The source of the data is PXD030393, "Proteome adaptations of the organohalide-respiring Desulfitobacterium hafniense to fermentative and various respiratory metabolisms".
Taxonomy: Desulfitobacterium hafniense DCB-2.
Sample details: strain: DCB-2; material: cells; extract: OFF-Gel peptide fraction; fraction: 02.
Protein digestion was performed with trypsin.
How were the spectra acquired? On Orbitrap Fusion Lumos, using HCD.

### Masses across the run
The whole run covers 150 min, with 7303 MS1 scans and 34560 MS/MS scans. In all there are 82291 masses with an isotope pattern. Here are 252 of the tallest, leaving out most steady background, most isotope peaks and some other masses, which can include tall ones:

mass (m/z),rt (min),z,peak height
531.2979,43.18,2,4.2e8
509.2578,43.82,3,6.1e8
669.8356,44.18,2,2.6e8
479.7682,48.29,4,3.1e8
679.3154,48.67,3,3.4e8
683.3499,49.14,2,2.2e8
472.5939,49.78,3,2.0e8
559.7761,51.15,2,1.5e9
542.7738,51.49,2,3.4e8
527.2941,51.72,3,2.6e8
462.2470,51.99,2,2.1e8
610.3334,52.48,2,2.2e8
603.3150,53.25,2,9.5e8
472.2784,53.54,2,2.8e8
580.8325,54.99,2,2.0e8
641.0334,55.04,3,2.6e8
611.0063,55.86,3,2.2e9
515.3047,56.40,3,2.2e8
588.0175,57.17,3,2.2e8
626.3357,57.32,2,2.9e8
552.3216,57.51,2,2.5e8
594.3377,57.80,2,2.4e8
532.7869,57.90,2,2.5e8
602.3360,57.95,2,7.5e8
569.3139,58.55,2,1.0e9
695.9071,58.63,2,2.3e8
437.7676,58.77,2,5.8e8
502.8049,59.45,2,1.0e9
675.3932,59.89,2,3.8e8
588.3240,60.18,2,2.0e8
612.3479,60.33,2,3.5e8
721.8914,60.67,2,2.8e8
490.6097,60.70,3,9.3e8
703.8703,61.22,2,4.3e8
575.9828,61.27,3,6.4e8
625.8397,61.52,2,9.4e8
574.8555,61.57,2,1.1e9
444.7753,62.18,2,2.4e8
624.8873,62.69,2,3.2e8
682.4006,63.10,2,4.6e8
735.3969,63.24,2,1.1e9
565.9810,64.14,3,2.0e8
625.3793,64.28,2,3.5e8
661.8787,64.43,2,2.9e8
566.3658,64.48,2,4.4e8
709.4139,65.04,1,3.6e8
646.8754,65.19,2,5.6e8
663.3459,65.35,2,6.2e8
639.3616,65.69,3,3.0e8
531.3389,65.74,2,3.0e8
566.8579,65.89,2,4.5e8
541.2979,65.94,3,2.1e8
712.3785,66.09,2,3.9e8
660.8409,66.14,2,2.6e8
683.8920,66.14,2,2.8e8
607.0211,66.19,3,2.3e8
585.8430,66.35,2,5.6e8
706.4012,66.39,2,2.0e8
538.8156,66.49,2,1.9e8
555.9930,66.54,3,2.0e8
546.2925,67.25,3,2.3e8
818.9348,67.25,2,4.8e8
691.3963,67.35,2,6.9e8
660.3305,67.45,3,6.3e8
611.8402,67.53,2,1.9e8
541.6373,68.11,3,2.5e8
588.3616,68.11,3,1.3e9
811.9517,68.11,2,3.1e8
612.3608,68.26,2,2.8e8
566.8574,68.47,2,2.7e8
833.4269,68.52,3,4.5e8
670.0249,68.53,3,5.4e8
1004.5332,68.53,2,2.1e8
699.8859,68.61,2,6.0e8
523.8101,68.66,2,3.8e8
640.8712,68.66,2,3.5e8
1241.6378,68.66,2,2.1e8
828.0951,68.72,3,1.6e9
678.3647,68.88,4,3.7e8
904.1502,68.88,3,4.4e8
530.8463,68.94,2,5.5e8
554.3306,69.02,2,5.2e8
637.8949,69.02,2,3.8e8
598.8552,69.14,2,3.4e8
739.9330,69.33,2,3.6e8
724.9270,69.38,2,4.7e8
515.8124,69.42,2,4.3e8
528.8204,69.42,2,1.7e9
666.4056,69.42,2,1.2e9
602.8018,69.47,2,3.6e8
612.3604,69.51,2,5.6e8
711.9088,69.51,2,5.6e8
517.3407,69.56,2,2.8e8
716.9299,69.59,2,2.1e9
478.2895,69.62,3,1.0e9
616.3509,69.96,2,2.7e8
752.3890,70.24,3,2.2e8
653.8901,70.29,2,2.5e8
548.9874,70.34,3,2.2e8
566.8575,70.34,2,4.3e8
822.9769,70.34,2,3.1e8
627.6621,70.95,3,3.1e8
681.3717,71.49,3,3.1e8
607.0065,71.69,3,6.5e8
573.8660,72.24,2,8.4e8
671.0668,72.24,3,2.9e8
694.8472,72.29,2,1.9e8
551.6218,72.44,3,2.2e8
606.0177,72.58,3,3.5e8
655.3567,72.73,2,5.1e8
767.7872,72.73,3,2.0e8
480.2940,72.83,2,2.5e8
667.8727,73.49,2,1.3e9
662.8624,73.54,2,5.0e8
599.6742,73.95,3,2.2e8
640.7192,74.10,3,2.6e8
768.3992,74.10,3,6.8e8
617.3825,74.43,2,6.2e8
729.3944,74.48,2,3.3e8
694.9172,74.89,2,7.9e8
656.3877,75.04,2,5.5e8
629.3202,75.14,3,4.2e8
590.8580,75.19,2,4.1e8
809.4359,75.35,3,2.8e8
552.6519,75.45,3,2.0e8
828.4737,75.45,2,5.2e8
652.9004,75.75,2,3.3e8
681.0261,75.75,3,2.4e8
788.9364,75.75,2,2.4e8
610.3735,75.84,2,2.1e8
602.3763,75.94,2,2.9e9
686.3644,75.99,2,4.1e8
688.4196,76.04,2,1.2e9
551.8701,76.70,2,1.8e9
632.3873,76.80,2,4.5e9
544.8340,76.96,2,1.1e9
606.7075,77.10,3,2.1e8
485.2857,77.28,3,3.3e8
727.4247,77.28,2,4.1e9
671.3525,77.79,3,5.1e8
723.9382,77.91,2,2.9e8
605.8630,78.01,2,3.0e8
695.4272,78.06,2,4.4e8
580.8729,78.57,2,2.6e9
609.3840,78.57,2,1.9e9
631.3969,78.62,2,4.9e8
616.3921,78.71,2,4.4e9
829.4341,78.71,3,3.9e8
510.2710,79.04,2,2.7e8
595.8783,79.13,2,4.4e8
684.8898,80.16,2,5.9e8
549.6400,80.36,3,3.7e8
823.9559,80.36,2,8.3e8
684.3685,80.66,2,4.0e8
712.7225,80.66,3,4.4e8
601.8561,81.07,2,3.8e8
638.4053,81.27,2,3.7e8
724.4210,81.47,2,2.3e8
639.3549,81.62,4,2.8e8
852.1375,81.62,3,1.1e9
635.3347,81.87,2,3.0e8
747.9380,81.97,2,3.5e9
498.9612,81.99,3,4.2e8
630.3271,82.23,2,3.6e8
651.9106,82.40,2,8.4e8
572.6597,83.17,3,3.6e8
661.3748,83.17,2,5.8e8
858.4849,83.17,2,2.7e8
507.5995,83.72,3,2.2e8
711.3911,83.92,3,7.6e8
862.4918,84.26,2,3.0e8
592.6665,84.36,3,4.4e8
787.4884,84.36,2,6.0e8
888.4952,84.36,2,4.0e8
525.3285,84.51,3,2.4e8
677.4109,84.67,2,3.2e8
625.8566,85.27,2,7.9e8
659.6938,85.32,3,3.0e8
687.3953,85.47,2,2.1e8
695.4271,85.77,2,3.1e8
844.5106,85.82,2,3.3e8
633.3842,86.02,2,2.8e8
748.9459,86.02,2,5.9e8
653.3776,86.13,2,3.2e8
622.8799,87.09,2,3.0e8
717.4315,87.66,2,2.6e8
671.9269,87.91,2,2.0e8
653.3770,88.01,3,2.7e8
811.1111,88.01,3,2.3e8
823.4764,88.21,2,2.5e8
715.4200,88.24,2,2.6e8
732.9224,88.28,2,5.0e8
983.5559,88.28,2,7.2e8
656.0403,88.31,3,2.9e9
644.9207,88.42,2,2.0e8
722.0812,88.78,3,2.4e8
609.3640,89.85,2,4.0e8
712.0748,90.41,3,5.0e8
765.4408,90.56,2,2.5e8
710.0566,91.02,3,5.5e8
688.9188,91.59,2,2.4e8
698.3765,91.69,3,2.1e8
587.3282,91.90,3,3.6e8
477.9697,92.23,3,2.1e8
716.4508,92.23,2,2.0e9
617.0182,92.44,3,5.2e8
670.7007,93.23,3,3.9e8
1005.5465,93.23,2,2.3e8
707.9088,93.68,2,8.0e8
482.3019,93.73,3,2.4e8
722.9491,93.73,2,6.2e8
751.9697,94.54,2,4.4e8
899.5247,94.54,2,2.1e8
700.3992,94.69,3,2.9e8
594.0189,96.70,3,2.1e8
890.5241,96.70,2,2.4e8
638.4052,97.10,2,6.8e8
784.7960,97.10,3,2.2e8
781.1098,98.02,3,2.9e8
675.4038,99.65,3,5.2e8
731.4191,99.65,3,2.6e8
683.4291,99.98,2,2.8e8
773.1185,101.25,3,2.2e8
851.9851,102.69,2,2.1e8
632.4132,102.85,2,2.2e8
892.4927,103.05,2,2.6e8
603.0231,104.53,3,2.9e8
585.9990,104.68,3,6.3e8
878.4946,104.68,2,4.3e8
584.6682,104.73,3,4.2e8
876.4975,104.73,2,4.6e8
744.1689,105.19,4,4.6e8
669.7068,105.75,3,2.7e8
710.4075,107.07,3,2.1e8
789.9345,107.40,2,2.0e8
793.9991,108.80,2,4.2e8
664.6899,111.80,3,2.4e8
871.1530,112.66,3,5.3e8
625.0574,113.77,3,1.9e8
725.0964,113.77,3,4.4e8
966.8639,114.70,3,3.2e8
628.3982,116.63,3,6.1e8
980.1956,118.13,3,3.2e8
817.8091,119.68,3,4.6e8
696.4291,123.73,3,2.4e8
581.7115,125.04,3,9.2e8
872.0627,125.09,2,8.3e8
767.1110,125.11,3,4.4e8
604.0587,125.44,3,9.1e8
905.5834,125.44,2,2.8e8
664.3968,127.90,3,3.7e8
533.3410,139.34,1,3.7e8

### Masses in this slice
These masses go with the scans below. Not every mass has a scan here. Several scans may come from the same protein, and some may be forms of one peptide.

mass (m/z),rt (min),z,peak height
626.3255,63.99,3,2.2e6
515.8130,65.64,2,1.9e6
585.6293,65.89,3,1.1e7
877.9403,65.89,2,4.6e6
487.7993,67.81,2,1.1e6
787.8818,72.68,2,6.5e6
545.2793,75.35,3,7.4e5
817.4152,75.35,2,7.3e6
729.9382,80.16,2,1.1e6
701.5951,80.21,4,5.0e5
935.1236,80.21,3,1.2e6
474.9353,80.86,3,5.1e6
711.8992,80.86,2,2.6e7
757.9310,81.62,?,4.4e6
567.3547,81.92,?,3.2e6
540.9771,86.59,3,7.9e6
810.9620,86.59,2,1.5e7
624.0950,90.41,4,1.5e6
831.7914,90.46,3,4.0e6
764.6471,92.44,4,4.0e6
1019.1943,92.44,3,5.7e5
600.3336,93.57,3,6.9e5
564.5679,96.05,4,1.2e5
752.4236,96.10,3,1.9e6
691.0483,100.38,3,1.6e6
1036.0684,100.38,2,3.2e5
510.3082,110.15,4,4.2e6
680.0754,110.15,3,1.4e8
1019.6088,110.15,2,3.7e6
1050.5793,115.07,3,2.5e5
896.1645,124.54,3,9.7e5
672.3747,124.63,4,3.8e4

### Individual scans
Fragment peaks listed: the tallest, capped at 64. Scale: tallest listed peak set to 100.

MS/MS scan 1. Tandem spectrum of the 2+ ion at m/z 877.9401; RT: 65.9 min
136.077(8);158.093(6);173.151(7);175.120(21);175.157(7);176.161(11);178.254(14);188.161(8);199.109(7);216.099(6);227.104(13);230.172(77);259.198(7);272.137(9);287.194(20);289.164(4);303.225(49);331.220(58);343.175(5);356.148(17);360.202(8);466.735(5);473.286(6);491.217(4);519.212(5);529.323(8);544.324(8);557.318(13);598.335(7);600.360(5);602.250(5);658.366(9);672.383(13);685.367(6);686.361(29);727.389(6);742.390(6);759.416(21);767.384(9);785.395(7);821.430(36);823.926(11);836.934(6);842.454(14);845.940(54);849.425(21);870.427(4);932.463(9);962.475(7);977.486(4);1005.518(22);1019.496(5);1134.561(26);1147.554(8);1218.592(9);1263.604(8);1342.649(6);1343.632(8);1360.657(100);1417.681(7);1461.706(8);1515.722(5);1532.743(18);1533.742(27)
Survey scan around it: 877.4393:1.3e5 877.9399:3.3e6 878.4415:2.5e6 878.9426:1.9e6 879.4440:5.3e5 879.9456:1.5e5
Ion assignments: [(1360.657, "y12-CH4SO"), (230.172, "tag ion"), (331.220, "b1"), (845.940, "precursor-CH4SO^2"), (303.225, "a1"), (821.430, "a5"), (686.361, "b4"), (1134.561, "y10-CH4SO"), (1005.518, "y9-CH4SO"), (849.425, "b5"), (759.416, "y7"), (175.120, "y1"), (356.148, "internal PEE"), (842.454, "y8-CH4SO"), (672.383, "y6"), (557.318, "b3"), (1218.592, "b9-CH4SO"), (272.137, "y2-NH3"), (658.366, "a4"), (932.463, "b6-CH4SO"), (544.324, "y5"), (136.077, "immonium Y"), (1147.554, "b8-CH4SO"), (360.202, "y3"), (529.323, "a3"), (1263.604, "y11-CH4SO"), (742.390, "y7-NH3"), (158.093, "y1-NH3"), (473.286, "y4"), (519.212, "internal PEEY"), (1019.496, "b7-CH4SO"), (343.175, "y3-NH3"), (289.164, "y2")]
Call: (tmt)-TPEEYM(ox)SQALANR
Confidence in the match: 99%
Also possible: none
From: Outer membrane efflux protein (Dhaf_4480, B8FWI3)

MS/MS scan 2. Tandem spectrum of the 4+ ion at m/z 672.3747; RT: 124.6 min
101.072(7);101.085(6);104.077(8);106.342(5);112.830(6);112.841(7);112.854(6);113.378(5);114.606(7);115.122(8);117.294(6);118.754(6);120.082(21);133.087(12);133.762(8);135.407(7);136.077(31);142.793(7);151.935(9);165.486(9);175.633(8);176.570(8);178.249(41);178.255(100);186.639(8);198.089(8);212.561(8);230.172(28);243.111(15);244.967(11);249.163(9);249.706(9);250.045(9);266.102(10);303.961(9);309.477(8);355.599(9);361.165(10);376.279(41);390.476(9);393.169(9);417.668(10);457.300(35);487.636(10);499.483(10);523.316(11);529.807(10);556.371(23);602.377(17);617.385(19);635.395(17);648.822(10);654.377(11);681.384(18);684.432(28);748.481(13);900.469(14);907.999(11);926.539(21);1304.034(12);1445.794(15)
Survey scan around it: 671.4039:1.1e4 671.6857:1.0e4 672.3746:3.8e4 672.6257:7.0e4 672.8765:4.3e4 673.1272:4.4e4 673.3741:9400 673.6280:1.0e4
Ion assignments: [(376.279, "y1"), (457.300, "b2"), (136.077, "immonium Y"), (684.432, "b4"), (230.172, "tag ion"), (556.371, "b3"), (926.539, "b6"), (617.385, "y4-CH4SO"), (681.384, "y4"), (523.316, "y2"), (101.072, "immonium Q")]
Call: (tmt)-INVQQNIVELYGYLESAM(ox)K(tmt)
Confidence in the match: 90%
Also possible: none
From: Outer membrane efflux protein (Dhaf_4480, B8FWI3)

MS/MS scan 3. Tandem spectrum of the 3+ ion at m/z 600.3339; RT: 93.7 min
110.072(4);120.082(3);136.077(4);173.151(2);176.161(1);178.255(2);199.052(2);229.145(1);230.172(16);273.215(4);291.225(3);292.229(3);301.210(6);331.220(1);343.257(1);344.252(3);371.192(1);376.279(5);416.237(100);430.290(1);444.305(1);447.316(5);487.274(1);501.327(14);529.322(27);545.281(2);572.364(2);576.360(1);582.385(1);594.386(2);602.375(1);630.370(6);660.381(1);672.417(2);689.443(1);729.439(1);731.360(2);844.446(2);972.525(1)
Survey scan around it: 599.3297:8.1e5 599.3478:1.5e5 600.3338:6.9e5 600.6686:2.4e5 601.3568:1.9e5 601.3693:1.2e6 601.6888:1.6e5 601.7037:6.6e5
Ion assignments: [(230.172, "tag ion"), (376.279, "y1"), (447.316, "y2"), (110.072, "immonium H"), (731.360, "b4"), (844.446, "b5"), (545.281, "b3"), (672.417, "y4-NH3"), (689.443, "y4"), (576.360, "y3"), (430.290, "y2-NH3")]
Call: (tmt)-DEAWLHELEAK(tmt)
Confidence in the match: 90%
Also possible: none
From: Dihydroxy-acid dehydratase (ilvD, B8FU95)

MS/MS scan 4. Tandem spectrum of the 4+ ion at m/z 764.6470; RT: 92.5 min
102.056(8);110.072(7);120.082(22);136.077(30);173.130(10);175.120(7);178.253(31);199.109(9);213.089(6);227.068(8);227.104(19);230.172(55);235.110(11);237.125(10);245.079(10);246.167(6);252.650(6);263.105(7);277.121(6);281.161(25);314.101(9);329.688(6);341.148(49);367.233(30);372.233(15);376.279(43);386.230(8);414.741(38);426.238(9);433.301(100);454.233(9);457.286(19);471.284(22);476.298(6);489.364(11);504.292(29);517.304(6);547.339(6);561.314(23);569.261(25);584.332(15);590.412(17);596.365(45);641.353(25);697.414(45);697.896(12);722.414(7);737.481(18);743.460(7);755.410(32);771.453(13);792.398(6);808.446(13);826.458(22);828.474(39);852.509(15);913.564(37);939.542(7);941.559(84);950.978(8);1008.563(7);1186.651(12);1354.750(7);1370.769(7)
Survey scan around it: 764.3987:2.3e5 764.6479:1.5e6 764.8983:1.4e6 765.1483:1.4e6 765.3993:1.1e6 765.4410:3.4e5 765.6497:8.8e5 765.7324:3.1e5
Ion assignments: [(433.301, "y2"), (941.559, "b7"), (230.172, "tag ion"), (341.148, "internal PEN"), (596.365, "y3"), (697.414, "y4"), (376.279, "y1"), (828.474, "b6"), (414.741, "b6^2"), (913.564, "a7"), (755.410, "b12^2"), (136.077, "immonium Y"), (367.233, "b1"), (504.292, "b2"), (281.161, "b3^2"), (641.353, "b10^2"), (569.261, "internal PENID"), (561.314, "b3"), (120.082, "immonium F"), (471.284, "b7^2"), (826.458, "y5"), (227.104, "internal PE"), (584.332, "b9^2"), (808.446, "y5-H2O"), (771.453, "b5"), (697.896, "b11^2"), (235.110, "internal DF-CO"), (245.079, "internal ED"), (199.109, "internal PE-CO"), (454.233, "internal IPEN"), (227.068, "internal ED-H2O"), (950.978, "b15^2"), (102.056, "immonium E"), (386.230, "b5^2"), (743.460, "a5"), (110.072, "immonium H"), (939.542, "y6"), (1008.563, "y7-H2O"), (263.105, "internal DF"), (329.688, "b4^2"), (252.650, "b2^2"), (476.298, "a2"), (277.121, "internal FE")]
Call: (tmt)-HHGPIGIPENIDFEDESLETYGK(tmt)
Confidence in the match: 99%
Also possible: none
From: 4Fe-4S ferredoxin-type domain-containing protein (Dhaf_2860, B8FXG4)

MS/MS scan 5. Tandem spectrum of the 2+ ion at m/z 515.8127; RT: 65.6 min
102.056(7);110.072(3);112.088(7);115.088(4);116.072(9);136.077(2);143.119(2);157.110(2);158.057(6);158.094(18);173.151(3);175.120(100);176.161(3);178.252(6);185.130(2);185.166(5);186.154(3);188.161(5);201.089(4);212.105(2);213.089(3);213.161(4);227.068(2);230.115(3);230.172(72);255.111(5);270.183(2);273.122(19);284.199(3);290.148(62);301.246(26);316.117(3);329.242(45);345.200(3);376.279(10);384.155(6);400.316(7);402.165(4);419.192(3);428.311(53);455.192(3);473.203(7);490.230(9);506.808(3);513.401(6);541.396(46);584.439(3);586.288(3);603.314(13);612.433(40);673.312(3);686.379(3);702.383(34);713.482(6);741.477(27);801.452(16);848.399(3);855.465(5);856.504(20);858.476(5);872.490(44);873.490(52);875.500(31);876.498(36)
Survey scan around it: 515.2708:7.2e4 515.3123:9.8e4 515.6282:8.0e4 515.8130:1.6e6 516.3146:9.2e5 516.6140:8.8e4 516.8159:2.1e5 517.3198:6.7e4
Ion assignments: [(175.120, "y1"), (230.172, "tag ion"), (290.148, "y2"), (428.311, "b2"), (541.396, "b3"), (329.242, "b1"), (612.433, "b4"), (702.383, "y6"), (741.477, "b5"), (301.246, "a1"), (856.504, "b6"), (273.122, "y2-NH3"), (158.094, "y1-NH3"), (603.314, "y5"), (490.230, "y4"), (400.316, "a2"), (473.203, "y4-NH3"), (112.088, "immonium R-NH3"), (102.056, "immonium E"), (513.401, "a3"), (713.482, "a5"), (185.166, "internal VI-CO"), (213.161, "internal VI"), (201.089, "internal AE"), (402.165, "y3-NH3"), (586.288, "y5-NH3"), (316.117, "internal AED"), (284.199, "internal VIA"), (419.192, "y3"), (584.439, "a4"), (506.808, "precursor-H2O^2"), (157.110, "y1-H2O"), (185.130, "internal IA")]
Call: (tmt)-VVIAEDR
Confidence in the match: 99%
Also possible: none
From: Putative transcriptional regulator, PucR family (Dhaf_1109, B8FZU5)

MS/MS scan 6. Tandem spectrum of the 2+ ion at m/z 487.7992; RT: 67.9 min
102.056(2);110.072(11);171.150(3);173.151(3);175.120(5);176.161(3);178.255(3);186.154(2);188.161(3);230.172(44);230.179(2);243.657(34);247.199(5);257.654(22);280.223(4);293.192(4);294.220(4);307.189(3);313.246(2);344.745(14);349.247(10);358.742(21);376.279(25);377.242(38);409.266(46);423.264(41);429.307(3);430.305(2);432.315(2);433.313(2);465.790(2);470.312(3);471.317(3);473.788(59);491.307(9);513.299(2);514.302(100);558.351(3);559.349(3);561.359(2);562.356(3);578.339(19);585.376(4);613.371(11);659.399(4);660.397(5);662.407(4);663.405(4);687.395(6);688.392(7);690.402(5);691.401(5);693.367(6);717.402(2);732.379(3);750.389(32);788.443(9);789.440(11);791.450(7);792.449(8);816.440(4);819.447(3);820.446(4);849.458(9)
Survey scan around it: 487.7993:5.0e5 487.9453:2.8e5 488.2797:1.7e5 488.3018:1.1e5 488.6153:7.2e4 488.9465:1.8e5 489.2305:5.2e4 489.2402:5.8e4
Ion assignments: [(230.172, "tag ion"), (175.120, "y1"), (471.317, "b3")]
Call: (tmt)-ALGLTDR
Confidence in the match: 80%
Also possible: none
From: Dihydroxy-acid dehydratase (ilvD, B8FU95), if the peptide is right

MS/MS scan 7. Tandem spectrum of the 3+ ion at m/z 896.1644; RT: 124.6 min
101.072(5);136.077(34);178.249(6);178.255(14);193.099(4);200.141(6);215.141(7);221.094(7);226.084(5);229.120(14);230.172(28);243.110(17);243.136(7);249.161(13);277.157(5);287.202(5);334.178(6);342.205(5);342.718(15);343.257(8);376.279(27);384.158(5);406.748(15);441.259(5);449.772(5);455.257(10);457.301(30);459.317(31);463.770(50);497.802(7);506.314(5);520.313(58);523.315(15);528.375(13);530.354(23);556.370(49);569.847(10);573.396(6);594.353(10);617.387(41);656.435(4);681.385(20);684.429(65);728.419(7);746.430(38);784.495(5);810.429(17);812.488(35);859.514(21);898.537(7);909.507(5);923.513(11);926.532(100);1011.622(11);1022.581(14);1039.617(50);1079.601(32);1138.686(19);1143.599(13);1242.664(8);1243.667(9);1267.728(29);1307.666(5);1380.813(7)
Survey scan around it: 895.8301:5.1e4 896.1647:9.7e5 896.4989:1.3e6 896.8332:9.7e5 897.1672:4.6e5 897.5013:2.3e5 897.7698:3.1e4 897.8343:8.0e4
Same neutral mass as scan 2, at another charge and at about the same time. The peaks in common include that scan's b2, b3, b4, b6, y1, y2 and y4.
Ion assignments: [(926.532, "b6"), (684.429, "b4"), (1039.617, "b7"), (556.370, "b3"), (617.387, "y4-CH4SO"), (746.430, "y5-CH4SO"), (812.488, "b5"), (136.077, "immonium Y"), (1079.601, "y8-CH4SO"), (459.317, "y2-CH4SO"), (457.301, "b2"), (1267.728, "b9"), (230.172, "tag ion"), (376.279, "y1"), (530.354, "y3-CH4SO"), (859.514, "y6-CH4SO"), (681.385, "y4"), (1138.686, "b8"), (243.110, "internal QN"), (810.429, "y5"), (523.315, "y2"), (229.120, "internal VE"), (1022.581, "b7-NH3"), (1143.599, "y8"), (249.161, "internal LY-CO"), (528.375, "a3"), (923.513, "y6"), (1011.622, "a7"), (594.353, "y3"), (1243.667, "y9-CH4SO iso1"), (1242.664, "y9-CH4SO"), (343.257, "b1"), (215.141, "internal EL-CO"), (243.136, "internal EL"), (898.537, "a6"), (221.094, "internal YG"), (1380.813, "b10"), (334.178, "internal LYG"), (277.157, "internal LY"), (342.205, "internal IVE"), (784.495, "a5"), (909.507, "b6-NH3"), (384.158, "internal YGY"), (101.072, "immonium Q"), (656.435, "a4"), (193.099, "internal YG-CO")]
Call: (tmt)-INVQQNIVELYGYLESAM(ox)K(tmt)
Confidence in the match: 99%
Also possible: none
From: Outer membrane efflux protein (Dhaf_4480, B8FWI3)

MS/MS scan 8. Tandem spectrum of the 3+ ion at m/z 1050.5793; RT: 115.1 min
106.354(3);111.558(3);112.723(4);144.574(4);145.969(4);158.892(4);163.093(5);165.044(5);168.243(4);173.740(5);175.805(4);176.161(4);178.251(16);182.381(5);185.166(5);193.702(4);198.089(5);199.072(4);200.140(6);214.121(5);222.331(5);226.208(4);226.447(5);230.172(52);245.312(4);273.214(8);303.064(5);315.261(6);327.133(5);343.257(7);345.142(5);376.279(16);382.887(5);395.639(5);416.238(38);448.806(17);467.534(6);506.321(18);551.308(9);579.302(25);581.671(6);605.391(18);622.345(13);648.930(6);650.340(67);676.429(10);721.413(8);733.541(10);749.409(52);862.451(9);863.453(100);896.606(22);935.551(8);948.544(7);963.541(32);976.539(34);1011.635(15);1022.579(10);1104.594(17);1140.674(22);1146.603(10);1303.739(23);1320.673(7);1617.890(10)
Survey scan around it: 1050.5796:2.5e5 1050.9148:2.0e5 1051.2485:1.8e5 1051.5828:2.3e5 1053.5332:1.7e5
Ion assignments: [(863.453, "b6"), (650.340, "b4"), (230.172, "tag ion"), (749.409, "b5"), (416.238, "b2"), (976.539, "b7"), (579.302, "b3"), (1303.739, "y6"), (896.606, "y3"), (1140.674, "y5"), (506.321, "y4^2"), (1104.594, "b8"), (448.806, "y3^2"), (376.279, "y1"), (1011.635, "y4"), (622.345, "a4"), (1617.890, "y9"), (733.541, "y2"), (551.308, "a3"), (273.214, "a1"), (721.413, "a5"), (1320.673, "b10"), (948.544, "a7"), (345.142, "internal QSE"), (327.133, "internal QSE-H2O"), (214.121, "internal VN")]
Call: (tmt)-ADYAVNIQSELVNSLYEDYK(tmt)K(tmt)
Confidence in the match: 99%
Also possible: none
From: Outer membrane efflux protein (Dhaf_4480, B8FWI3)

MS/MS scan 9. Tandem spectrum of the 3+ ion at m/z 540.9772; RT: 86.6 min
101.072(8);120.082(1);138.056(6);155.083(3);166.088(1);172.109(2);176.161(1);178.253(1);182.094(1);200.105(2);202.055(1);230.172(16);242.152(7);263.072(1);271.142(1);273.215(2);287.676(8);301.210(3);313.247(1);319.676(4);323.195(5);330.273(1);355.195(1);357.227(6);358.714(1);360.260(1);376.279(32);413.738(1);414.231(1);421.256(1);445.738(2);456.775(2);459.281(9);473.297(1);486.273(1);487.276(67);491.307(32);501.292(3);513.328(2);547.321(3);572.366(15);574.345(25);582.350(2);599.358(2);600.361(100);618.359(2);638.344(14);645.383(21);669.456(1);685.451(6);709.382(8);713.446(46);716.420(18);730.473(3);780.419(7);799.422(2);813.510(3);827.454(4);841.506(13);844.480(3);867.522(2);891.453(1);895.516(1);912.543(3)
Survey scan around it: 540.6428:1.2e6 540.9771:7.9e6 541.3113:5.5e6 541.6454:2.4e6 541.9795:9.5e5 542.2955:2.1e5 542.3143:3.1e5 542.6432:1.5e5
Ion assignments: [(600.361, "b4"), (487.276, "b3"), (713.446, "b5"), (491.307, "y2"), (376.279, "y1"), (574.345, "y3-CH4SO"), (645.383, "y4-CH4SO"), (716.420, "y5-CH4SO"), (230.172, "tag ion"), (572.366, "a4"), (638.344, "y3"), (841.506, "b6"), (459.281, "a3"), (709.382, "y4"), (101.072, "immonium Q"), (287.676, "y3-CH4SO^2"), (780.419, "y5"), (242.152, "internal LQ"), (685.451, "a5"), (323.195, "y4-CH4SO^2"), (319.676, "y3^2"), (912.543, "b7"), (813.510, "a6"), (301.210, "b1"), (844.480, "y6-CH4SO"), (200.105, "internal QA"), (172.109, "internal QA-CO"), (273.215, "a1"), (582.350, "b4-H2O"), (445.738, "y6-H2O^2"), (473.297, "y2-H2O"), (895.516, "b7-NH3"), (263.072, "internal M(ox)D"), (891.453, "y6-NH3"), (355.195, "y4^2"), (271.142, "internal QAA")]
Call: (tmt)-AGEILQAAM(ox)DK(tmt)
Confidence in the match: 99%
Also possible: none
From: Cobalamin B12-binding domain protein (Dhaf_0720, B8FVZ8)

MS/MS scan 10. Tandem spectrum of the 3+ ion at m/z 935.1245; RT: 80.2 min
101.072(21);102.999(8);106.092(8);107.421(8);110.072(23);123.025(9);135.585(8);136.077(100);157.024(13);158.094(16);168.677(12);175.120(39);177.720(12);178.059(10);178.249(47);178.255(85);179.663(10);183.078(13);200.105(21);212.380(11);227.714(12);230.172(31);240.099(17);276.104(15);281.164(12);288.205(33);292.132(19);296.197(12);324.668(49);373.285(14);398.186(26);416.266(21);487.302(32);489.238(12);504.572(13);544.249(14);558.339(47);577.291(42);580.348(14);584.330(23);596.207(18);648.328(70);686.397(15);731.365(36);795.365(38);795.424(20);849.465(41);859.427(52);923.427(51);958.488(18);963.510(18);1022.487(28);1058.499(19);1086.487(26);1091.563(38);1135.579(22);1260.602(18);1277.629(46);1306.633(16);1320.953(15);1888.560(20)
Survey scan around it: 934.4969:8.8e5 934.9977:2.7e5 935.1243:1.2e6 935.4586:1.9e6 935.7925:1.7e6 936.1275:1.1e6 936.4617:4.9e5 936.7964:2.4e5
Ion assignments: [(136.077, "immonium Y"), (648.328, "b4"), (859.427, "b6-CH4SO"), (923.427, "b6"), (558.339, "y5"), (1277.629, "y11"), (577.291, "b3"), (849.465, "y7"), (175.120, "y1"), (1091.563, "y9"), (795.365, "b5"), (731.365, "b5-CH4SO"), (288.205, "y2"), (487.302, "y4"), (230.172, "tag ion"), (1022.487, "b7-CH4SO"), (1086.487, "b7"), (584.330, "b4-CH4SO"), (1135.579, "b8-CH4SO"), (101.072, "immonium Q"), (416.266, "y3"), (200.105, "internal AQ"), (1058.499, "a7"), (292.132, "internal QY"), (963.510, "y8"), (1260.602, "y11-NH3"), (158.094, "y1-NH3"), (686.397, "y6"), (276.104, "internal M(ox)Q")]
Call: (tmt)-AM(ox)EAM(ox)QYLAQQGEQNYQAAQIR
Confidence in the match: 99%
Also possible: none
From: Outer membrane efflux protein (Dhaf_4480, B8FWI3)

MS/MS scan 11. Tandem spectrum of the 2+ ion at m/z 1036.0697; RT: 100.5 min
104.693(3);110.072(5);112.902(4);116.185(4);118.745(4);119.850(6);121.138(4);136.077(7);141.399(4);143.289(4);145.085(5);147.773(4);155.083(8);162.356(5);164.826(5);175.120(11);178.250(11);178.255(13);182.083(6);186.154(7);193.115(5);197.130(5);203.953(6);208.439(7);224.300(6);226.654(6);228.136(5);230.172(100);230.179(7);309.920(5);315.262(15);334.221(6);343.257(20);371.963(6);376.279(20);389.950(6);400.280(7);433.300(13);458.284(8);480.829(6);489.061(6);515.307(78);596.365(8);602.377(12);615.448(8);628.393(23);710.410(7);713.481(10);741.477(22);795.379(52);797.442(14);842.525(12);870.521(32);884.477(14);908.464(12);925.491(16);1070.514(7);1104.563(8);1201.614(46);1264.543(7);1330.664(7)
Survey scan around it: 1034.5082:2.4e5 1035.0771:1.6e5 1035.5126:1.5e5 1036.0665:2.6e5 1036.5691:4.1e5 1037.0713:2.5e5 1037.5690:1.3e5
Ion assignments: [(230.172, "tag ion"), (515.307, "b3"), (1201.614, "y9"), (870.521, "b6"), (628.393, "b4"), (741.477, "b5"), (376.279, "y1"), (343.257, "b1"), (315.262, "a1"), (797.442, "y5"), (884.477, "y6"), (433.300, "y2"), (842.525, "a6"), (713.481, "a5"), (1104.563, "y8"), (155.083, "internal PG"), (596.365, "y3"), (710.410, "y4"), (400.280, "b2"), (1330.664, "y10"), (136.077, "immonium Y")]
Call: (tmt)-IGDLLEPGYSSNYGK(tmt)
Confidence in the match: 99%
Also possible: none
From: Rifampin ADP-ribosylating transferase (Dhaf_2644, B8FW58)

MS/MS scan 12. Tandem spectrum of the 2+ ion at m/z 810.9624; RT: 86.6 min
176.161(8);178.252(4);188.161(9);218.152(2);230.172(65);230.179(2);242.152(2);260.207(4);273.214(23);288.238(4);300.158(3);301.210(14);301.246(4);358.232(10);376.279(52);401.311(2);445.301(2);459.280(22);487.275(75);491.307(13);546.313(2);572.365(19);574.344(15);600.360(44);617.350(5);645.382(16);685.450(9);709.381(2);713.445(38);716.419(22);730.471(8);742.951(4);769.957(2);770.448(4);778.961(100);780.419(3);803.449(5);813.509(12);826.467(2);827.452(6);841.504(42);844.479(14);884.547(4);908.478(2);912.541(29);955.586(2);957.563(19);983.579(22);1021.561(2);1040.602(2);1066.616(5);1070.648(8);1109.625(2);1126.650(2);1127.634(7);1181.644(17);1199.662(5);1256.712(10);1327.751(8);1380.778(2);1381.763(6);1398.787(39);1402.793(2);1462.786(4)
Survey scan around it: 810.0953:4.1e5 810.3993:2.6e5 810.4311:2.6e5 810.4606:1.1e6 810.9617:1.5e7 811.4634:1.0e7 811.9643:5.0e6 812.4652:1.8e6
Same neutral mass as scan 9, at another charge and at about the same time. Recurring here: scan 9's b4, b5, b6, b7, y1, y2, y4 and y5.
Ion assignments: [(778.961, "precursor-CH4SO^2"), (487.275, "b3"), (230.172, "tag ion"), (376.279, "y1"), (600.360, "b4"), (841.504, "b6"), (713.445, "b5"), (912.541, "b7"), (273.214, "a1"), (716.419, "y5-CH4SO"), (459.280, "a3"), (983.579, "b8"), (572.365, "a4"), (957.563, "y7-CH4SO"), (1181.644, "b10-CH4SO"), (645.382, "y4-CH4SO"), (574.344, "y3-CH4SO"), (844.479, "y6-CH4SO"), (301.210, "b1"), (491.307, "y2"), (813.509, "a6"), (358.232, "b2"), (1256.712, "y10-CH4SO"), (685.450, "a5"), (1070.648, "y8-CH4SO"), (1066.616, "b9-CH4SO"), (884.547, "a7"), (780.419, "y5"), (300.158, "internal GEI"), (955.586, "a8"), (242.152, "internal LQ"), (908.478, "y6"), (709.381, "y4"), (1021.561, "y7")]
Call: (tmt)-AGEILQAAM(ox)DK(tmt)
Confidence in the match: 99%
Also possible: none
From: Cobalamin B12-binding domain protein (Dhaf_0720, B8FVZ8)

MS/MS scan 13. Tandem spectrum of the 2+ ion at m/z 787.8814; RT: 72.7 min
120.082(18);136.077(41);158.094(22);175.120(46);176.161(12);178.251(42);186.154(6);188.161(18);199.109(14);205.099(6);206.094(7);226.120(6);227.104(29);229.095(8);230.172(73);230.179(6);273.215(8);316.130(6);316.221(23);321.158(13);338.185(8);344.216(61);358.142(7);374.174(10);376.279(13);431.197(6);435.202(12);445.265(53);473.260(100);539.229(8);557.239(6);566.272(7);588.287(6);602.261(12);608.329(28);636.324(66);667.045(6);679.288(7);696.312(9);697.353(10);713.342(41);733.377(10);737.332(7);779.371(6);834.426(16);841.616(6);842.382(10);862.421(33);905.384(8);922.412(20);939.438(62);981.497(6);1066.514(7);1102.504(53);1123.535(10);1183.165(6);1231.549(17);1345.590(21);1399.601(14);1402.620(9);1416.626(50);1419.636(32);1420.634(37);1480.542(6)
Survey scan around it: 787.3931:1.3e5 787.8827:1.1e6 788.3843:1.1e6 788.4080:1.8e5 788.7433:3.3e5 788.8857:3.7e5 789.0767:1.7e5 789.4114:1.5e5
Ion assignments: [(473.260, "b2"), (230.172, "tag ion"), (636.324, "b3"), (939.438, "y8"), (344.216, "b1"), (1102.504, "y9"), (445.265, "a2"), (175.120, "y1"), (713.342, "y6"), (136.077, "immonium Y"), (862.421, "b5"), (227.104, "internal PE"), (608.329, "a3"), (316.221, "a1"), (158.094, "y1-NH3"), (922.412, "y8-NH3"), (120.082, "immonium F"), (1231.549, "y10"), (834.426, "a5"), (199.109, "internal PE-CO"), (321.158, "y2-NH3"), (602.261, "internal PEFGGN"), (435.202, "y3-NH3"), (374.174, "internal PEF"), (842.382, "y7"), (733.377, "b4"), (1123.535, "b8"), (696.312, "y6-NH3"), (338.185, "y2"), (229.095, "internal GGN"), (1066.514, "b7"), (566.272, "y5"), (431.197, "internal PEFG"), (779.371, "precursor-NH3^2"), (205.099, "internal FG")]
Call: (tmt)-NEYPEFGGNYR
Confidence in the match: 99%
Also possible: none
From: 4Fe-4S ferredoxin-type domain-containing protein (Dhaf_2860, B8FXG4)

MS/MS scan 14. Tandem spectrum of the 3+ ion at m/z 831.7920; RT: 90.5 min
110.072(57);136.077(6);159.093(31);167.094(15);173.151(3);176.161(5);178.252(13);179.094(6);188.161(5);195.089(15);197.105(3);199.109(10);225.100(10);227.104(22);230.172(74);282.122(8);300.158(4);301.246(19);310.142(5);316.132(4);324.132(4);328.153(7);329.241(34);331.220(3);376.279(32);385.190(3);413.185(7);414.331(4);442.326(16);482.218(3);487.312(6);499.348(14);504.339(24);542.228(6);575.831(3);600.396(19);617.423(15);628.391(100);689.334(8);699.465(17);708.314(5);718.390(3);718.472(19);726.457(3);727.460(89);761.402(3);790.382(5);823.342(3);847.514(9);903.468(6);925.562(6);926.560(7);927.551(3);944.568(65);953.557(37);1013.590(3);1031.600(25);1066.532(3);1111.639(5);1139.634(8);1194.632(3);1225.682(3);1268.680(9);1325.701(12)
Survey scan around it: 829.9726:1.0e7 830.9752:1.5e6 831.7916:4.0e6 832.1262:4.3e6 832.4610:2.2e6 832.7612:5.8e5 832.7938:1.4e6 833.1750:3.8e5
Ion assignments: [(628.391, "b4"), (727.460, "b5"), (230.172, "tag ion"), (944.568, "y6"), (110.072, "immonium H"), (953.557, "b7"), (329.241, "b1"), (376.279, "y1"), (159.093, "immonium W"), (1031.600, "y7"), (504.339, "y2"), (227.104, "internal PE"), (600.396, "y3-NH3"), (718.472, "y4"), (301.246, "a1"), (699.465, "a5"), (442.326, "b2"), (195.089, "internal GH"), (617.423, "y3"), (167.094, "internal GH-CO"), (499.348, "b3"), (1325.701, "b10"), (199.109, "internal PE-CO"), (225.100, "internal HS"), (1268.680, "b9"), (847.514, "y5"), (282.122, "internal GHS"), (1139.634, "b8"), (328.153, "internal PET"), (926.560, "y6-H2O"), (413.185, "internal PEW"), (925.562, "a7"), (542.228, "internal PEWE"), (487.312, "y2-NH3"), (1111.639, "a8"), (310.142, "internal PET-H2O"), (300.158, "internal IGE"), (414.331, "a2"), (324.132, "internal EGH"), (316.132, "internal EW"), (197.105, "internal HS-CO"), (1225.682, "y9"), (1013.590, "y7-H2O"), (575.831, "y8-H2O^2")]
Call: (tmt)-VIGEVPEWEGHSPETLQK(tmt)
Confidence in the match: 99%
Also possible: none
From: Rifampin ADP-ribosylating transferase (Dhaf_2644, B8FW58)

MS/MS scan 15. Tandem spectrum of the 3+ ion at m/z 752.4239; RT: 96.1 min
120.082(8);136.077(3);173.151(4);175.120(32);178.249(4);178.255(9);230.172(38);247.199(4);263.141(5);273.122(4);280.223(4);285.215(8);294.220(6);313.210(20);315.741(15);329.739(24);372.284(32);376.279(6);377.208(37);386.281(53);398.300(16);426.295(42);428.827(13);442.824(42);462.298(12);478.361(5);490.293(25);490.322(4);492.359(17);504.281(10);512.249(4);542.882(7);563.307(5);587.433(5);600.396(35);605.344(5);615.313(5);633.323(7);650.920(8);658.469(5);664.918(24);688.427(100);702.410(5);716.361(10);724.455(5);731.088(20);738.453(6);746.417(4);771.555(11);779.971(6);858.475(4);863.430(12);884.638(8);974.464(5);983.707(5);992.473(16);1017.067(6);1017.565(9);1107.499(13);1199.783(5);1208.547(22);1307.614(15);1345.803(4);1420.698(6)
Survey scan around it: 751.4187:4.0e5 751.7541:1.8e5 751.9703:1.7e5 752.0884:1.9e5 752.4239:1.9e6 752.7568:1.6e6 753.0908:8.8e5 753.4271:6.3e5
Ion assignments: [(386.281, "b3^2"), (442.824, "b4^2"), (230.172, "tag ion"), (600.396, "b7^2"), (175.120, "y1"), (329.739, "b2^2"), (664.918, "b8^2"), (1208.547, "y10-CH4SO"), (731.088, "precursor-CH4SO^3"), (492.359, "b5^2"), (992.473, "y8-CH4SO"), (1307.614, "y11-CH4SO"), (1107.499, "y9-CH4SO"), (863.430, "y7-CH4SO"), (771.555, "b3"), (504.281, "y4"), (716.361, "y6-CH4SO"), (884.638, "b4"), (120.082, "immonium F"), (542.882, "b6^2"), (633.323, "y5"), (1420.698, "y12-CH4SO"), (294.220, "b1^2"), (738.453, "b9^2"), (615.313, "y5-H2O"), (983.707, "b5"), (658.469, "b2"), (1199.783, "b7"), (587.433, "b1"), (746.417, "precursor-H2O^3"), (273.122, "y2-NH3")]
Call: (tmt)-K(tmt)ALIVTDEFM(ox)ETIDR
Confidence in the match: 99%
Also possible: none
From: Large ribosomal subunit protein uL4 (rplD, B8G1W7)

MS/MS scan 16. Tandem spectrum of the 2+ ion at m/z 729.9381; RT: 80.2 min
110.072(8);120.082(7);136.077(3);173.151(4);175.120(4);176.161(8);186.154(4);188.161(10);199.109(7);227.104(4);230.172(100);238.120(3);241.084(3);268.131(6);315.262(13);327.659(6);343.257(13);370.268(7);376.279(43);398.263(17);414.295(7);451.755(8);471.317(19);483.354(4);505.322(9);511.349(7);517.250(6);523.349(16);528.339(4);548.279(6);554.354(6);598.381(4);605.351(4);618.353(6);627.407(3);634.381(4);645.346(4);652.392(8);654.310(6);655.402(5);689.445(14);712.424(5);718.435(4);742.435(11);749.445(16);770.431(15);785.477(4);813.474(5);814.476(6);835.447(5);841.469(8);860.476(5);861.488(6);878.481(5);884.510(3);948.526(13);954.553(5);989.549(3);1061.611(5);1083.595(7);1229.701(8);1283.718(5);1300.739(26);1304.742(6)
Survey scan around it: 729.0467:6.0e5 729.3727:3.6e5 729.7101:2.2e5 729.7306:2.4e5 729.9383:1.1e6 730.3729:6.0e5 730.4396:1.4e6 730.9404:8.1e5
Ion assignments: [(230.172, "tag ion"), (376.279, "y1"), (398.263, "b2"), (770.431, "b6"), (689.445, "y4"), (948.526, "y7"), (742.435, "a6"), (505.322, "y2"), (841.469, "b7"), (370.268, "a2"), (1083.595, "b9"), (511.349, "b3"), (861.488, "y6"), (813.474, "a7"), (1061.611, "y8"), (655.402, "b5"), (954.553, "b8"), (598.381, "b4"), (483.354, "a3"), (627.407, "a5")]
Call: (tmt)-PALSGDALEK(tmt)
Confidence in the match: 99%
Also possible: none
From: Cobalamin B12-binding domain protein (Dhaf_0720, B8FVZ8)

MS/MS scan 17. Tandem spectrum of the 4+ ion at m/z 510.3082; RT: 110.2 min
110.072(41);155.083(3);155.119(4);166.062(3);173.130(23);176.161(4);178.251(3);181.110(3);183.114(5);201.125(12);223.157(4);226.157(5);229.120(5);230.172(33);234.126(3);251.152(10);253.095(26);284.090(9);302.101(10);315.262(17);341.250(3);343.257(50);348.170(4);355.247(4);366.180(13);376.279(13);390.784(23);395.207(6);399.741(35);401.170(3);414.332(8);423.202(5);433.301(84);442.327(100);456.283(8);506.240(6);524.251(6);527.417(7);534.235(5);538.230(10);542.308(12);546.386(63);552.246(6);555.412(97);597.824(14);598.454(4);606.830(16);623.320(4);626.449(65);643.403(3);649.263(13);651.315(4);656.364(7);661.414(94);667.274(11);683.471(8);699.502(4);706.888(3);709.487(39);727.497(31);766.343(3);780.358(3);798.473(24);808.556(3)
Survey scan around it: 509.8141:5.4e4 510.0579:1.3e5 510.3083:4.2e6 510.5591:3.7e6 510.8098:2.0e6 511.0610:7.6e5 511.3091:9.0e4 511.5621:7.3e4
Ion assignments: [(442.327, "b2"), (555.412, "b3"), (661.414, "y4"), (433.301, "y2"), (626.449, "b4"), (546.386, "y3"), (343.257, "b1"), (110.072, "immonium H"), (709.487, "b5-H2O"), (399.741, "y5^2"), (230.172, "tag ion"), (727.497, "b5"), (253.095, "internal HD"), (798.473, "y5"), (173.130, "internal TV-CO"), (315.262, "a1"), (606.830, "y9^2"), (597.824, "y9-H2O^2"), (376.279, "y1"), (366.180, "internal DLH"), (542.308, "y8^2"), (201.125, "internal TV"), (251.152, "internal LH"), (302.101, "internal EGD"), (284.090, "internal EGD-H2O"), (414.332, "a2"), (456.283, "y6^2"), (527.417, "a3"), (656.364, "y10^2"), (423.202, "internal GDLH"), (229.120, "internal VE"), (183.114, "internal TV-H2O"), (223.157, "internal LH-CO"), (598.454, "a4"), (699.502, "a5"), (401.170, "internal VEGD"), (808.556, "b6-H2O"), (706.888, "y11^2"), (643.403, "y4-H2O")]
Call: (tmt)-IVLATVEGDLHDIGK(tmt)
Confidence in the match: 99%
Also possible: none
From: Cobalamin B12-binding domain protein (Dhaf_0720, B8FVZ8)

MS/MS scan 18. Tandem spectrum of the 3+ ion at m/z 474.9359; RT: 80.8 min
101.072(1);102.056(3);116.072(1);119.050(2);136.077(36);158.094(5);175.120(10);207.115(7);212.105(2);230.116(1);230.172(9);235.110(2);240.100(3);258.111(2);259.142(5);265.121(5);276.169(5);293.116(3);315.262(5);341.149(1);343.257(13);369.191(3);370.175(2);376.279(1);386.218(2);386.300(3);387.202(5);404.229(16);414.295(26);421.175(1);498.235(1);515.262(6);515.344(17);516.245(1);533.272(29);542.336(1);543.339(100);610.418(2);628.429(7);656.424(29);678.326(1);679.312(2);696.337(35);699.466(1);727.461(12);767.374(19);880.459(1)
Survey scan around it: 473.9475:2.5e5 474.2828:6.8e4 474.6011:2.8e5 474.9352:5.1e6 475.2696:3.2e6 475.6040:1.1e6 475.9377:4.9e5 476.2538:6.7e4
Ion assignments: [(543.339, "b3"), (136.077, "immonium Y"), (696.337, "y5"), (656.424, "b4"), (533.272, "y4"), (414.295, "b2"), (767.374, "y6"), (515.344, "a3"), (404.229, "y3"), (343.257, "b1"), (727.461, "b5"), (175.120, "y1"), (230.172, "tag ion"), (207.115, "internal AY-CO"), (628.429, "a4"), (515.262, "y4-H2O"), (158.094, "y1-NH3"), (259.142, "y2-NH3"), (265.121, "internal YE-CO"), (276.169, "y2"), (315.262, "a1"), (387.202, "y3-NH3"), (386.300, "a2"), (293.116, "internal YE"), (240.100, "internal EQ-H2O"), (102.056, "immonium E"), (235.110, "internal AY"), (386.218, "y3-H2O"), (212.105, "internal QT-H2O"), (258.111, "internal EQ"), (679.312, "y5-NH3"), (421.175, "internal YEQ"), (699.466, "a5"), (101.072, "immonium Q"), (516.245, "y4-NH3"), (880.459, "y7"), (230.116, "internal QT"), (678.326, "y5-H2O")]
Call: (tmt)-LAEIAYEQTR
Confidence in the match: 99%
Also possible: none
From: Outer membrane efflux protein (Dhaf_4480, B8FWI3)

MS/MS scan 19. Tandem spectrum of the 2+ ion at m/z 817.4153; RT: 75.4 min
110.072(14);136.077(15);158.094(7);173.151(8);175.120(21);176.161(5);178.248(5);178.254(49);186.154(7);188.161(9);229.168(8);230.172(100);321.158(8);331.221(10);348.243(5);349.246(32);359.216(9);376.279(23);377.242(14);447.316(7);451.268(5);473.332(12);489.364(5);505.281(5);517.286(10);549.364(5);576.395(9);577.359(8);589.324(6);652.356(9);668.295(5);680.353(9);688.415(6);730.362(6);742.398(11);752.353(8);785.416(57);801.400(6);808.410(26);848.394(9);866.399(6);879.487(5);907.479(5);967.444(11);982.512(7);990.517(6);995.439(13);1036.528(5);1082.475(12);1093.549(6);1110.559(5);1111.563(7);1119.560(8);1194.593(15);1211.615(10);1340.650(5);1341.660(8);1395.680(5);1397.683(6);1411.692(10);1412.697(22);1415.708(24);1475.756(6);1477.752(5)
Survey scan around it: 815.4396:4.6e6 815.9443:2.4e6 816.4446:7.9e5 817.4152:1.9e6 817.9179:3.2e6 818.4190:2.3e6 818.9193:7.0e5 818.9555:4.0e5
Ion assignments: [(230.172, "tag ion"), (785.416, "precursor-CH4SO^2"), (808.410, "b5"), (175.120, "y1"), (136.077, "immonium Y"), (1211.615, "y10-CH4SO"), (517.286, "b3"), (331.221, "a1"), (359.216, "b1"), (680.353, "b4"), (652.356, "a4"), (1119.560, "b8-CH4SO"), (321.158, "y2-NH3"), (1111.563, "y9-CH4SO iso1"), (158.094, "y1-NH3"), (990.517, "b7-CH4SO"), (1110.559, "y9-CH4SO"), (907.479, "b6"), (451.268, "y3"), (879.487, "a6")]
Call: (tmt)-ETGYQVM(ox)ELYR
Confidence in the match: 99%
Also possible: none
From: Dihydroxy-acid dehydratase (ilvD, B8FU95)

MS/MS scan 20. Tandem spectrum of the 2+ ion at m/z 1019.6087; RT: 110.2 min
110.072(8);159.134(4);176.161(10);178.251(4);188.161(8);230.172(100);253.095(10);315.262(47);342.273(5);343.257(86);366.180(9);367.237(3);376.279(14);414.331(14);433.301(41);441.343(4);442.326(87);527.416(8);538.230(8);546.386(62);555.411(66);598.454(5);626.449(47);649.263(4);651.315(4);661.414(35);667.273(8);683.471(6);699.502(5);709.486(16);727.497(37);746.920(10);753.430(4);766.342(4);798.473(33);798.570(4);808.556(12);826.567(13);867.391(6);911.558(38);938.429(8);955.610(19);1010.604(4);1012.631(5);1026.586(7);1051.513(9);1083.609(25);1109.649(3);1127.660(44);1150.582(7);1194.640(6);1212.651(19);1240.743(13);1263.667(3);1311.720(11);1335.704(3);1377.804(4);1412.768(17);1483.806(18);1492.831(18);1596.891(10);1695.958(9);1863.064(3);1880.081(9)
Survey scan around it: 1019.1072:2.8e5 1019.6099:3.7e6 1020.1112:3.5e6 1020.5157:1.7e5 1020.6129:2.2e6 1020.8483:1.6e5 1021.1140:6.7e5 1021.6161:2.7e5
Same neutral mass as scan 17, in a different charge state and at about the same time. The peaks in common include scan 17's b3, b4, b5, y1, y2, y3, y4 and y5.
Ion assignments: [(230.172, "tag ion"), (442.326, "b2"), (343.257, "b1"), (555.411, "b3"), (546.386, "y3"), (626.449, "b4"), (315.262, "a1"), (1127.660, "b9"), (433.301, "y2"), (911.558, "y6"), (727.497, "b5"), (661.414, "y4"), (798.473, "y5"), (1083.609, "y8"), (955.610, "b7"), (1212.651, "y9"), (1492.831, "b12"), (1483.806, "y12"), (1412.768, "y11"), (709.486, "b5-H2O"), (376.279, "y1"), (414.331, "a2"), (1240.743, "b10"), (826.567, "b6"), (808.556, "b6-H2O"), (1311.720, "y10"), (746.920, "b12^2"), (1596.891, "y13"), (253.095, "internal HD"), (1695.958, "y14"), (366.180, "internal DLH"), (527.416, "a3"), (110.072, "immonium H"), (1026.586, "y7"), (1194.640, "y9-H2O"), (699.502, "a5"), (1012.631, "b8"), (598.454, "a4"), (1377.804, "b11"), (1010.604, "precursor-H2O^2"), (798.570, "a6"), (1109.649, "b9-H2O")]
Call: (tmt)-IVLATVEGDLHDIGK(tmt)
Confidence in the match: 99%
Also possible: none
From: Cobalamin B12-binding domain protein (Dhaf_0720, B8FVZ8)

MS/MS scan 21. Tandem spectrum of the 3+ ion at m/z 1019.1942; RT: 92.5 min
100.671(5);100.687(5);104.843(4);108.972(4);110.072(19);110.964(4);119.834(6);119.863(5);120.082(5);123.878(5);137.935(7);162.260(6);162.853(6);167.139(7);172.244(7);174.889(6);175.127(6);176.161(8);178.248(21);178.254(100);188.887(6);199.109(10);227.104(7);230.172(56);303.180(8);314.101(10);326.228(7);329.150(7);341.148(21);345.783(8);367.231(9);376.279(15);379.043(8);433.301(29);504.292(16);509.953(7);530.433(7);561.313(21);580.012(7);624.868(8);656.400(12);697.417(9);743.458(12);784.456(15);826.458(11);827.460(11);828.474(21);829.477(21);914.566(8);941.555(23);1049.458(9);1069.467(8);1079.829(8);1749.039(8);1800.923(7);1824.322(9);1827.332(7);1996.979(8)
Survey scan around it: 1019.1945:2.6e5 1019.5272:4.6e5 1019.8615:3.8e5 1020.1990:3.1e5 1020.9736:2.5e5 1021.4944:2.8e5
Same neutral mass as scan 4, at another charge and at about the same time. The peaks in common include that scan's b2, b3, b6, b7, y1, y2, y4 and y5.
Ion assignments: [(230.172, "tag ion"), (433.301, "y2"), (941.555, "b7"), (829.477, "b6 iso1"), (828.474, "b6"), (561.313, "b3"), (341.148, "internal PEN"), (110.072, "immonium H"), (504.292, "b2"), (376.279, "y1"), (827.460, "y5 iso1"), (826.458, "y5"), (367.231, "b1"), (697.417, "y4"), (120.082, "immonium F")]
Call: (tmt)-HHGPIGIPENIDFEDESLETYGK(tmt)
Confidence in the match: 90%
Also possible: none
From: 4Fe-4S ferredoxin-type domain-containing protein (Dhaf_2860, B8FXG4)

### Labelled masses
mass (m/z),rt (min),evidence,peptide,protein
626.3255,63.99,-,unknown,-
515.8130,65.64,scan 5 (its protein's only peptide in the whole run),(tmt)-VVIAEDR,"Putative transcriptional regulator, PucR family (B8FZU5) (rests on one peptide)"
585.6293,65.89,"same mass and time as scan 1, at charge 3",(tmt)-TPEEYM(ox)SQALANR,Outer membrane efflux protein (B8FWI3)
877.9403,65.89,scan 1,(tmt)-TPEEYM(ox)SQALANR,Outer membrane efflux protein (B8FWI3)
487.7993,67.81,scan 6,(tmt)-ALGLTDR (uncertain),"ilvD, if the peptide is right"
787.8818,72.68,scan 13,(tmt)-NEYPEFGGNYR,4Fe-4S ferredoxin-type domain-containing protein (B8FXG4)
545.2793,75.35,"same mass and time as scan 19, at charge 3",(tmt)-ETGYQVM(ox)ELYR,ilvD
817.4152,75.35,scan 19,(tmt)-ETGYQVM(ox)ELYR,ilvD
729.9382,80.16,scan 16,(tmt)-PALSGDALEK(tmt),Cobalamin B12-binding domain protein (B8FVZ8)
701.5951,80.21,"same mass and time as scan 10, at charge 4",(tmt)-AM(ox)EAM(ox)QYLAQQGEQNYQAAQIR,Outer membrane efflux protein (B8FWI3)
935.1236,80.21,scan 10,(tmt)-AM(ox)EAM(ox)QYLAQQGEQNYQAAQIR,Outer membrane efflux protein (B8FWI3)
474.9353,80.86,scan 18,(tmt)-LAEIAYEQTR,Outer membrane efflux protein (B8FWI3)
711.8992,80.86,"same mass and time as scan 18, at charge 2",(tmt)-LAEIAYEQTR,Outer membrane efflux protein (B8FWI3)
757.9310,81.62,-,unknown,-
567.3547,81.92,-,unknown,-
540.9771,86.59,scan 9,(tmt)-AGEILQAAM(ox)DK(tmt),Cobalamin B12-binding domain protein (B8FVZ8)
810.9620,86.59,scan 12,(tmt)-AGEILQAAM(ox)DK(tmt),Cobalamin B12-binding domain protein (B8FVZ8)
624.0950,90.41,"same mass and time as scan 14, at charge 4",(tmt)-VIGEVPEWEGHSPETLQK(tmt),Rifampin ADP-ribosylating transferase (B8FW58)
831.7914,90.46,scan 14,(tmt)-VIGEVPEWEGHSPETLQK(tmt),Rifampin ADP-ribosylating transferase (B8FW58)
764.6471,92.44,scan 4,(tmt)-HHGPIGIPENIDFEDESLETYGK(tmt),4Fe-4S ferredoxin-type domain-containing protein (B8FXG4)
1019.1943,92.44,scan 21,(tmt)-HHGPIGIPENIDFEDESLETYGK(tmt),4Fe-4S ferredoxin-type domain-containing protein (B8FXG4)
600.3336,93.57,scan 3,(tmt)-DEAWLHELEAK(tmt),ilvD
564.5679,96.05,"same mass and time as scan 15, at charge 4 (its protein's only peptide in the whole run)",(tmt)-K(tmt)ALIVTDEFM(ox)ETIDR,rplD (rests on one peptide)
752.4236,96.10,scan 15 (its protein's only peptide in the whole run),(tmt)-K(tmt)ALIVTDEFM(ox)ETIDR,rplD (rests on one peptide)
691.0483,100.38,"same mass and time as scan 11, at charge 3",(tmt)-IGDLLEPGYSSNYGK(tmt),Rifampin ADP-ribosylating transferase (B8FW58)
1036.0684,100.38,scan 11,(tmt)-IGDLLEPGYSSNYGK(tmt),Rifampin ADP-ribosylating transferase (B8FW58)
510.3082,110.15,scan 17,(tmt)-IVLATVEGDLHDIGK(tmt),Cobalamin B12-binding domain protein (B8FVZ8)
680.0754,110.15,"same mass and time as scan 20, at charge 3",(tmt)-IVLATVEGDLHDIGK(tmt),Cobalamin B12-binding domain protein (B8FVZ8)
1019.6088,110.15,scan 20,(tmt)-IVLATVEGDLHDIGK(tmt),Cobalamin B12-binding domain protein (B8FVZ8)
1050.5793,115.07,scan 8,(tmt)-ADYAVNIQSELVNSLYEDYK(tmt)K(tmt),Outer membrane efflux protein (B8FWI3)
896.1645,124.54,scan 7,(tmt)-INVQQNIVELYGYLESAM(ox)K(tmt),Outer membrane efflux protein (B8FWI3)
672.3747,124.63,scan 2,(tmt)-INVQQNIVELYGYLESAM(ox)K(tmt),Outer membrane efflux protein (B8FWI3)

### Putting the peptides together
- Scans 1, 2, 7, 8, 10 and 18: 5 peptides of Outer membrane efflux protein (Dhaf_4480, B8FWI3). These scans cover residues 127-147, 164-173, 218-230 and 281-321 of its 372 residues.
- Scans 3 and 19: 2 peptides of Dihydroxy-acid dehydratase (ilvD, B8FU95). These scans cover residues 173-183 and 230-240 of its 563 residues. Scan 6 may belong here too.
- Scans 4, 13 and 21: 2 peptides of 4Fe-4S ferredoxin-type domain-containing protein (Dhaf_2860, B8FXG4). These scans cover residues 241-263 and 540-550 of its 699 residues.
- Scans 9, 12, 16, 17 and 20: 3 peptides of Cobalamin B12-binding domain protein (Dhaf_0720, B8FVZ8). These scans cover residues 66-76, 79-88 and 92-106 of its 211 residues.
- Scans 11 and 14: 2 peptides of Rifampin ADP-ribosylating transferase (Dhaf_2644, B8FW58). These scans cover residues 23-37 and 104-121 of its 139 residues.